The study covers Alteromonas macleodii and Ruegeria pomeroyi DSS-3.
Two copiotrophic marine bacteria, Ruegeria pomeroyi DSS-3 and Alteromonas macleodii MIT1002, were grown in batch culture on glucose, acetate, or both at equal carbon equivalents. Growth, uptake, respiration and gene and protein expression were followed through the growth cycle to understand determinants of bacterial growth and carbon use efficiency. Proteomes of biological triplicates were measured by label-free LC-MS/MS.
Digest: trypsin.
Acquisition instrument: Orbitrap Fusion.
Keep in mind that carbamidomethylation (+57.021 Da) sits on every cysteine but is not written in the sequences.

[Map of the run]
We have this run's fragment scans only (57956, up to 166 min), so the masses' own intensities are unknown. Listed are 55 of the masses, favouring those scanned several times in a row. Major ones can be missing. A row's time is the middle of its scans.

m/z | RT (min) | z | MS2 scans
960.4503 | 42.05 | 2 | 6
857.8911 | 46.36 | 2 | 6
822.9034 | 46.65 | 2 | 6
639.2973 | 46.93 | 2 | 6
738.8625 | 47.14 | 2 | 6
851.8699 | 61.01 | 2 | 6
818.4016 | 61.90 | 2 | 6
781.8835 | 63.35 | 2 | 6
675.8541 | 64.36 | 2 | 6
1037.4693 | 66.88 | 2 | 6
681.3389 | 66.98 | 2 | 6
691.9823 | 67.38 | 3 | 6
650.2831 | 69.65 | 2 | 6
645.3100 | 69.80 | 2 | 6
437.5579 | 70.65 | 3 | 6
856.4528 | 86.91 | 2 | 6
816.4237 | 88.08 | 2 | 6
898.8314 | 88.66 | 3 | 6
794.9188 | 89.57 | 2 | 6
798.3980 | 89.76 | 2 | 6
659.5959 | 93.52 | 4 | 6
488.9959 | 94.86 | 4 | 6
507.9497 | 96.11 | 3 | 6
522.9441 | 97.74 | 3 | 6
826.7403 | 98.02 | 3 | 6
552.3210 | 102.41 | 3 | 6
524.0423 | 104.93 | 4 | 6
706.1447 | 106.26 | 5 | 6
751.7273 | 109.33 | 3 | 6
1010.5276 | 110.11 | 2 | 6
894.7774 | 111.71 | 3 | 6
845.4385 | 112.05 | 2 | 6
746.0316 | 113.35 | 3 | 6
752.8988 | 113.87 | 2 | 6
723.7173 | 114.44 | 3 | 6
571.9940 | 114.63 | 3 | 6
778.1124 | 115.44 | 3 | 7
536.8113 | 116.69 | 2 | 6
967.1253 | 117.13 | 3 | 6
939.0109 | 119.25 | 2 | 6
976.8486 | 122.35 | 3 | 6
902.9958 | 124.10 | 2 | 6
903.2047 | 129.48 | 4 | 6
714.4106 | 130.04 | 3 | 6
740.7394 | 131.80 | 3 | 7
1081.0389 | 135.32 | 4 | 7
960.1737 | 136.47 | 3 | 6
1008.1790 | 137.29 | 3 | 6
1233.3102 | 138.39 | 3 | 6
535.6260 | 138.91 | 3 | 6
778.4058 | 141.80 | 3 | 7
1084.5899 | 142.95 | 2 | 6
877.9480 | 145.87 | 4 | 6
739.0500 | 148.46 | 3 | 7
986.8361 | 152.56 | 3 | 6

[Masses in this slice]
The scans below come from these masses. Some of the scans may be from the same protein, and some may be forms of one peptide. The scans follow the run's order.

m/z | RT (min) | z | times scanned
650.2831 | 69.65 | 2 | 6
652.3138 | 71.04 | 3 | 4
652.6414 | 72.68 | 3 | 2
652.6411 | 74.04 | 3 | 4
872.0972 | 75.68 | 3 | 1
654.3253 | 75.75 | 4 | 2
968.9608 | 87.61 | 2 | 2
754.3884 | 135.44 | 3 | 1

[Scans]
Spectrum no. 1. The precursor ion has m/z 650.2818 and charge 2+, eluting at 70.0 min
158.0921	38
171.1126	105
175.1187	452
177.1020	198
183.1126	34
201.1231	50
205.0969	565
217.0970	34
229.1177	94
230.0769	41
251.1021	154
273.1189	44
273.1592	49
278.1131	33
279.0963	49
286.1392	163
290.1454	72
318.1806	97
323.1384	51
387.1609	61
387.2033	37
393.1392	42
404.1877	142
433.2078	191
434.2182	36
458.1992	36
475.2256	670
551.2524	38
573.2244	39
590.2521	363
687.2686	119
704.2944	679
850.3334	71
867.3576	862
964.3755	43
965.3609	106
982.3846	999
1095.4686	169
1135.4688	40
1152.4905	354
Peak labels: 175.1187 is y1; 290.1454 is y2; 404.1877 is y3; 475.2256 is y4; 590.2521 is y5; 704.2944 is y6; 867.3576 is y7; 982.3846 is y8; 1095.4686 is y9; 1152.4905 is y10; 205.0969 is b2; 318.1806 is b3; 433.2078 is b4; 158.0921 is y1-NH3; 273.1189 is y2-NH3; 387.1609 is y3-NH3; 458.1992 is y4-NH3; 573.2244 is y5-NH3; 687.2686 is y6-NH3; 850.3334 is y7-NH3; 964.3755 is y8-H2O; 965.3609 is y8-NH3; 1135.4688 is y10-NH3; 177.1020 is a2; 171.1126 is int. GL; 201.1231 is int. LD-CO; 229.1177 is int. LD; 230.0769 is int. ND; 251.1021 is int. DY-CO; 278.1131 is int. YN; 279.0963 is int. DY; 286.1392 is int. GLD; 393.1392 is int. DYN
Likeliest peptide: FGLDYNDANDR
Conf.: almost certain, 99%
From: Outer membrane porin (SPO3430, Q5LMY2)

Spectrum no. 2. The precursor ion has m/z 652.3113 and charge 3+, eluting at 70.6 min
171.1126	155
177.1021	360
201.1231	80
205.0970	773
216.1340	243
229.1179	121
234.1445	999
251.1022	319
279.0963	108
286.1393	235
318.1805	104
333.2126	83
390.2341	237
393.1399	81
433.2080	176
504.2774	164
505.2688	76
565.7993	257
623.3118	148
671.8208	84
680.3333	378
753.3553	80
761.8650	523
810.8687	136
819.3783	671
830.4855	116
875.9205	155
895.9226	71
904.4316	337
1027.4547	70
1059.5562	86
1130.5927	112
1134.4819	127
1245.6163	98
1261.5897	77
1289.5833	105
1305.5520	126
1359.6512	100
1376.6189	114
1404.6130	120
Relative to scan 1, the neutral mass is about 655.36 Da heavier. The peaks in common include that scan's b2, b3 and b4. Shifted by that mass: that scan's y1 to 830.4855 (y8 here), y3 to 1059.5562 (y10 here), y4 to 1130.5927 (y11 here), y5 to 1245.6163 (y12 here), y6 to 1359.6512 (y13 here).
Peak labels: 234.1445 is y2; 333.2126 is y3; 390.2341 is y4; 504.2774 is y5; 830.4855 is y8; 1059.5562 is y10; 1130.5927 is y11; 565.7993 is y11++; 1245.6163 is y12; 623.3118 is y12++; 1359.6512 is y13; 680.3333 is y13++; 761.8650 is y14++; 819.3783 is y15++; 875.9205 is y16++; 904.4316 is y17++; 205.0970 is b2; 318.1805 is b3; 433.2080 is b4; 216.1340 is y2-H2O; 671.8208 is y13-NH3++; 753.3553 is y14-NH3++; 810.8687 is y15-NH3++; 177.1021 is a2; 171.1126 is int. GL; 201.1231 is int. LD-CO; 229.1179 is int. LD; 251.1022 is int. DY-CO; 279.0963 is int. DY; 286.1393 is int. GLD; 393.1399 is int. DYN
Likeliest peptide: FGLDYNDANDRAVNGVSK
Conf.: almost certain, 99%
From: Outer membrane porin (SPO3430, Q5LMY2)

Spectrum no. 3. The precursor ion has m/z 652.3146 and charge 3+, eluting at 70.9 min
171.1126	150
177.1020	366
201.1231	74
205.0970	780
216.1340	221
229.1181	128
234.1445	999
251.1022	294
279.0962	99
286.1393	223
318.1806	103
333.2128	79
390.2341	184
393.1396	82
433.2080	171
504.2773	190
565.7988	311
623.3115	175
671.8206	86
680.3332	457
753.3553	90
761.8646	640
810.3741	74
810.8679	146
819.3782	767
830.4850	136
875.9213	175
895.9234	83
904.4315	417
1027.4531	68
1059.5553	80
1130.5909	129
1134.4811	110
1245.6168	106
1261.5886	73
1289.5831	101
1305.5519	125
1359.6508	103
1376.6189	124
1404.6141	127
Same precursor as scan 2 and at about the same time. Shared peaks include scan 2's y12, y12++, y13, y13++, y14++, y15++, y16++ and y17++.
Peak labels: 234.1445 is y2; 333.2128 is y3; 390.2341 is y4; 504.2773 is y5; 830.4850 is y8; 1059.5553 is y10; 1130.5909 is y11; 565.7988 is y11++; 1245.6168 is y12; 623.3115 is y12++; 1359.6508 is y13; 680.3332 is y13++; 761.8646 is y14++; 819.3782 is y15++; 875.9213 is y16++; 904.4315 is y17++; 205.0970 is b2; 318.1806 is b3; 433.2080 is b4; 216.1340 is y2-H2O; 671.8206 is y13-NH3++; 753.3553 is y14-NH3++; 810.3741 is y15-H2O++; 810.8679 is y15-NH3++; 177.1020 is a2; 171.1126 is int. GL; 201.1231 is int. LD-CO; 229.1181 is int. LD; 251.1022 is int. DY-CO; 279.0962 is int. DY; 286.1393 is int. GLD; 393.1396 is int. DYN
Likeliest peptide: FGLDYNDANDRAVNGVSK
Conf.: almost certain, 99%
From: Outer membrane porin (SPO3430, Q5LMY2)

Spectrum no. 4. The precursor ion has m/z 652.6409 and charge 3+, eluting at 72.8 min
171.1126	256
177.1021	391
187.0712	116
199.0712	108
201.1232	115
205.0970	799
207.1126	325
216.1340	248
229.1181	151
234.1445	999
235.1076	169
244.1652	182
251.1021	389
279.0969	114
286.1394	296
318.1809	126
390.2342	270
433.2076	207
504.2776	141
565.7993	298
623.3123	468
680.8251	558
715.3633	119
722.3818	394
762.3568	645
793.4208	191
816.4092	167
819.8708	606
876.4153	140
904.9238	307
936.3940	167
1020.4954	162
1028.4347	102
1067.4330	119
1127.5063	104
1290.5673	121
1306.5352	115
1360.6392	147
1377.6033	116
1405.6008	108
Against scan 3, this peptide measures about 0.98 Da heavier. The peaks in common include scan 3's b2, b3, b4, y2, y4, y5, y11++ and y12++. Shifted by that mass, divided by the ion's charge: scan 3's y13 to 1360.6392, y13++ to 680.8251, y14++ to 762.3568, y15++ to 819.8708, y16++ to 876.4153.
Peak labels: 234.1445 is y2; 390.2342 is y4; 504.2776 is y5; 565.7993 is y11++; 623.3123 is y12++; 1360.6392 is y13; 680.8251 is y13++; 762.3568 is y14++; 819.8708 is y15++; 876.4153 is y16++; 904.9238 is y17++; 205.0970 is b2; 318.1809 is b3; 433.2076 is b4; 216.1340 is y2-H2O; 177.1021 is a2; 171.1126 is int. GL; 187.0712 is int. DA; 201.1232 is int. LD-CO; 229.1181 is int. LD; 251.1021 is int. DY-CO; 279.0969 is int. DY; 286.1394 is int. GLD
Likeliest peptide: FGLDYN(+0.98)DANDRAVNGVSK
Conf.: almost certain, 98%
From: Outer membrane porin (SPO3430, Q5LMY2)

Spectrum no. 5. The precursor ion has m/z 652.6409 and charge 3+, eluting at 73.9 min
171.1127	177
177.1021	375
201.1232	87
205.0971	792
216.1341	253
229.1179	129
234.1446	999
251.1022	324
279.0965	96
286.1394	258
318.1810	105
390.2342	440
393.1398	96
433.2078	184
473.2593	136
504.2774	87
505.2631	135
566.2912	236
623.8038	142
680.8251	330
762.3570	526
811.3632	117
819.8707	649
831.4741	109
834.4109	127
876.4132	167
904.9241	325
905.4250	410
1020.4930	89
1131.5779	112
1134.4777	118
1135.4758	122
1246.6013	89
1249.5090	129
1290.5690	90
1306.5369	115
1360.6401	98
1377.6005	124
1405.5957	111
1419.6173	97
The same precursor as scan 4. A modification may sit on another residue here, which would move the fragments between the two sites. Shared peaks include that scan's y2, y4, y13, y13++, y14++, y15++, y16++ and y17++.
Peak labels: 234.1446 is y2; 390.2342 is y4; 505.2631 is y5; 831.4741 is y8; 1131.5779 is y11; 566.2912 is y11++; 1246.6013 is y12; 623.8038 is y12++; 1360.6401 is y13; 680.8251 is y13++; 762.3570 is y14++; 819.8707 is y15++; 876.4132 is y16++; 904.9241 is y17++; 205.0971 is b2; 318.1810 is b3; 433.2078 is b4; 216.1341 is y2-H2O; 811.3632 is y15-NH3++; 177.1021 is a2; 171.1127 is int. GL; 201.1232 is int. LD-CO; 229.1179 is int. LD; 251.1022 is int. DY-CO; 279.0965 is int. DY; 286.1394 is int. GLD; 393.1398 is int. DYN; 905.4250 is y17++ M+1
Likeliest peptide: FGLDYNDANDRAVN(+0.98)GVSK
Conf.: highly likely, 90%
Runners-up: FGLDYNDAN(+0.98)DRAVNGVSK (less likely, 5%)
From: Outer membrane porin (SPO3430, Q5LMY2)

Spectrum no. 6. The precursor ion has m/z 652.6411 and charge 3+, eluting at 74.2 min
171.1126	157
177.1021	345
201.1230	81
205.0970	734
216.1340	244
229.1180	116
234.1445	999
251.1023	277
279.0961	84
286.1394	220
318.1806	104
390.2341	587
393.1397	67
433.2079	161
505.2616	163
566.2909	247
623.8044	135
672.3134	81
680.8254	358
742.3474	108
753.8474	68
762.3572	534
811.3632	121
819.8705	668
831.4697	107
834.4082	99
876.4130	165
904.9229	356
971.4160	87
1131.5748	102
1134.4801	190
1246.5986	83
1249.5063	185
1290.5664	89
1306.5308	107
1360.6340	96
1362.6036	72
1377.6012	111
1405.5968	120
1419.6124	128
Same precursor as scan 4. A modification may sit on another residue here, which would move the fragments between the two sites. Shared peaks include that scan's y2, y4, y13, y13++, y14++, y15++, y16++ and y17++.
Peak labels: 234.1445 is y2; 390.2341 is y4; 505.2616 is y5; 831.4697 is y8; 1131.5748 is y11; 566.2909 is y11++; 1246.5986 is y12; 623.8044 is y12++; 1360.6340 is y13; 680.8254 is y13++; 762.3572 is y14++; 819.8705 is y15++; 876.4130 is y16++; 904.9229 is y17++; 205.0970 is b2; 318.1806 is b3; 433.2079 is b4; 216.1340 is y2-H2O; 672.3134 is y13-NH3++; 753.8474 is y14-NH3++; 811.3632 is y15-NH3++; 177.1021 is a2; 171.1126 is int. GL; 201.1230 is int. LD-CO; 229.1180 is int. LD; 251.1023 is int. DY-CO; 279.0961 is int. DY; 286.1394 is int. GLD; 393.1397 is int. DYN
Likeliest peptide: FGLDYNDANDRAVN(+0.98)GVSK
Conf.: almost certain, 99%
From: Outer membrane porin (SPO3430, Q5LMY2)

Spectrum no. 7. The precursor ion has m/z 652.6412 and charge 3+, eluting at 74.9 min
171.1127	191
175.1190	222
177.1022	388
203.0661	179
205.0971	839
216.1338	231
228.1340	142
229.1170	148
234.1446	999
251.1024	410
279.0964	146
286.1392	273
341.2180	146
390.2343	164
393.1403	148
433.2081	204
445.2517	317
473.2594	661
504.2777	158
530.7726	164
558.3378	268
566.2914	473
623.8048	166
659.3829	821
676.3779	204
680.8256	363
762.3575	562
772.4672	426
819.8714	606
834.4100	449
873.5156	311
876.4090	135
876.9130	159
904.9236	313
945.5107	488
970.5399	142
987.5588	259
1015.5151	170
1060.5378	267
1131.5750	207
The same precursor as scan 6. A modification may sit on another residue here, which would move the fragments between the two sites. Shared peaks include scan 6's y11, y11++, y12++, y13++, y14++, y15++, y16++ and y17++.
Peak labels: 234.1446 is y2; 390.2343 is y4; 504.2777 is y5; 945.5107 is y9; 473.2594 is y9++; 1060.5378 is y10; 530.7726 is y10++; 1131.5750 is y11; 566.2914 is y11++; 623.8048 is y12++; 680.8256 is y13++; 762.3575 is y14++; 819.8714 is y15++; 876.4090 is y16++; 904.9236 is y17++; 205.0971 is b2; 433.2081 is b4; 216.1338 is y2-H2O; 177.1022 is a2; 171.1127 is int. GL; 229.1170 is int. LD; 251.1024 is int. DY-CO; 279.0964 is int. DY; 286.1392 is int. GLD; 393.1403 is int. DYN; 876.9130 is y16++ M+1
Likeliest peptide: FGLDYNDAN(+0.98)DRAVNGVSK
Conf.: almost certain, 99%
From: Outer membrane porin (SPO3430, Q5LMY2)

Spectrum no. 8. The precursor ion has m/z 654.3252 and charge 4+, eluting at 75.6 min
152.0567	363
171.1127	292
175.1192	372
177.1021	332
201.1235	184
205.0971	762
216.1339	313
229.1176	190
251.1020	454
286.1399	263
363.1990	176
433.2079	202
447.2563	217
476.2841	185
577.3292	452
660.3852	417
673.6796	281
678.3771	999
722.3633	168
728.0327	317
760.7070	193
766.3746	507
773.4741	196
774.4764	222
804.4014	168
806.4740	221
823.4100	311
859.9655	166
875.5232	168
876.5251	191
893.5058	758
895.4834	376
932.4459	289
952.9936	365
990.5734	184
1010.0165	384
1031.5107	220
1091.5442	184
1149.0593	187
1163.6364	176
Against scan 3, the neutral mass is about 659.35 Da heavier. The peaks in common include that scan's b2 and b4. Moved by the same mass, divided by the ion's charge: that scan's y2 to 893.5058 (y8 here), y5 to 1163.6364 (y11 here), y11++ to 895.4834 (y17++ here), y12++ to 952.9936 (y18++ here), y13++ to 1010.0165 (y19++ here).
Peak labels: 175.1192 is y1; 363.1990 is y3; 476.2841 is y4; 577.3292 is y5; 678.3771 is y6; 806.4740 is y7; 893.5058 is y8; 447.2563 is y8++; 1163.6364 is y11; 859.9655 is y16++; 895.4834 is y17++; 952.9936 is y18++; 1010.0165 is y19++; 673.6796 is y19+++; 1091.5442 is y20++; 728.0327 is y20+++; 1149.0593 is y21++; 766.3746 is y21+++; 205.0971 is b2; 433.2079 is b4; 177.1021 is a2; 171.1127 is int. GL; 201.1235 is int. LD-CO; 216.1339 is int. SK; 229.1176 is int. LD; 286.1399 is int. GLD
Likeliest peptide: FGLDYNDANDRAVNGVSKTTITSR
Conf.: almost certain, 99%
From: Outer membrane porin (SPO3430, Q5LMY2)

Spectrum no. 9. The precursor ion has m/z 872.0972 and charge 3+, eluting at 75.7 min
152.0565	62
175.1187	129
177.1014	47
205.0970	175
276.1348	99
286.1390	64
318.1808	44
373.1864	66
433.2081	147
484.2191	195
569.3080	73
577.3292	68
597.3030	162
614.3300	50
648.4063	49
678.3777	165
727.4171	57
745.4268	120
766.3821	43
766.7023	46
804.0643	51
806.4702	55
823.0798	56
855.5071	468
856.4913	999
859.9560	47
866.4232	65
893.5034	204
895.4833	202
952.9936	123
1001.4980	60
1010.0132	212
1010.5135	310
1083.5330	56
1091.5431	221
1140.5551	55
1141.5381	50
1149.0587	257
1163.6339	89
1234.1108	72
Same neutral mass as scan 8, in a different charge state and at about the same time. Recurring here: scan 8's y8, y11, y16++, y17++, y18++, y19++, y20++ and y21++.
Peak labels: 175.1187 is y1; 577.3292 is y5; 678.3777 is y6; 806.4702 is y7; 893.5034 is y8; 1163.6339 is y11; 745.4268 is y14++; 859.9560 is y16++; 895.4833 is y17++; 952.9936 is y18++; 1010.0132 is y19++; 1091.5431 is y20++; 1149.0587 is y21++; 804.0643 is y22+++; 1234.1108 is y23++; 823.0798 is y23+++; 205.0970 is b2; 318.1808 is b3; 433.2081 is b4; 1001.4980 is y19-NH3++; 1140.5551 is y21-NH3++; 177.1014 is a2; 866.4232 is parent-NH3+++; 286.1390 is int. GLD; 1010.5135 is y19++ M+1
Likeliest peptide: FGLDYNDANDRAVNGVSKTTITSR
Conf.: almost certain, 99%
From: Outer membrane porin (SPO3430, Q5LMY2)

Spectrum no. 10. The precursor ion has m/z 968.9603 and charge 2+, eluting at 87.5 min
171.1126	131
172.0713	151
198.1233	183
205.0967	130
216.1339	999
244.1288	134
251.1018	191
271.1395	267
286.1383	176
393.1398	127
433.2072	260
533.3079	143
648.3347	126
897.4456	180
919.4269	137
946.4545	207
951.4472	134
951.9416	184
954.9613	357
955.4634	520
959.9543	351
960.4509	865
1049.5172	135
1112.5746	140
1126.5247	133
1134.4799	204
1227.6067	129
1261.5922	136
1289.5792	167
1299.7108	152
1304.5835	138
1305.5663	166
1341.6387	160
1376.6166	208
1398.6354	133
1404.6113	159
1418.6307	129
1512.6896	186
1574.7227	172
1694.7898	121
Peak labels: no assignments
Likeliest peptide: no confident match

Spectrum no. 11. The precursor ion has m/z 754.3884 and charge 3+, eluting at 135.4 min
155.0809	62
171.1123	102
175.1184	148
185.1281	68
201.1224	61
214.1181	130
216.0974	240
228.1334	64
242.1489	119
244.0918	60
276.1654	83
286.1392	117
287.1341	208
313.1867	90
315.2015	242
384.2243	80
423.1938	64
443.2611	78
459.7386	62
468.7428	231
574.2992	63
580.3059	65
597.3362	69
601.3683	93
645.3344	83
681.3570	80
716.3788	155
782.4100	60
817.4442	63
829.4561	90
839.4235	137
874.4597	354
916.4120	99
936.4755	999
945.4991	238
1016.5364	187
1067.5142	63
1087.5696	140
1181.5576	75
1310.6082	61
Peak labels: 175.1184 is y1; 276.1654 is y2; 681.3570 is y5; 782.4100 is y6; 839.4235 is y7; 936.4755 is y8; 468.7428 is y8++; 1067.5142 is y9; 1181.5576 is y10; 1310.6082 is y11; 214.1181 is b2; 313.1867 is b3; 597.3362 is b6; 459.7386 is y8-H2O++; 580.3059 is b6-NH3; 155.0809 is int. PG; 171.1123 is int. IG; 185.1281 is int. AI; 216.0974 is int. EN-CO; 228.1334 is int. NI; 242.1489 is int. IGA; 244.0918 is int. EN; 384.2243 is int. VGNI
Likeliest peptide: VNVGNIIGAIENMPGTYLETR
Conf.: almost certain, 99%
From: a variant or close relative of Outer membrane porin (SPO3430, Q5LMY2)

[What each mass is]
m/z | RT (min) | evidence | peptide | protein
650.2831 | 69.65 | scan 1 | FGLDYNDANDR | Outer membrane porin (Q5LMY2)
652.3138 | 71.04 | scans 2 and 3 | FGLDYNDANDRAVNGVSK | Outer membrane porin (Q5LMY2)
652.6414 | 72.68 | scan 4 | FGLDYN(+0.98)DANDRAVNGVSK | Outer membrane porin (Q5LMY2)
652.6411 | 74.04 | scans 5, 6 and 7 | FGLDYNDAN(+0.98)DRAVNGVSK | Outer membrane porin (Q5LMY2)
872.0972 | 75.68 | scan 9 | FGLDYNDANDRAVNGVSKTTITSR | Outer membrane porin (Q5LMY2)
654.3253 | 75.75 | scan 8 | FGLDYNDANDRAVNGVSKTTITSR | Outer membrane porin (Q5LMY2)
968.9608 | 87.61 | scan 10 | unknown | -
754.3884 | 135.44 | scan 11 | VNVGNIIGAIENMPGTYLETR | a variant or close relative of Outer membrane porin (Q5LMY2)

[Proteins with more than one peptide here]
- Scans 1, 2, 3, 4, 5, 6, 7, 8, 9 and 11: 4 peptides of Outer membrane porin (SPO3430, Q5LMY2) or of its close relatives.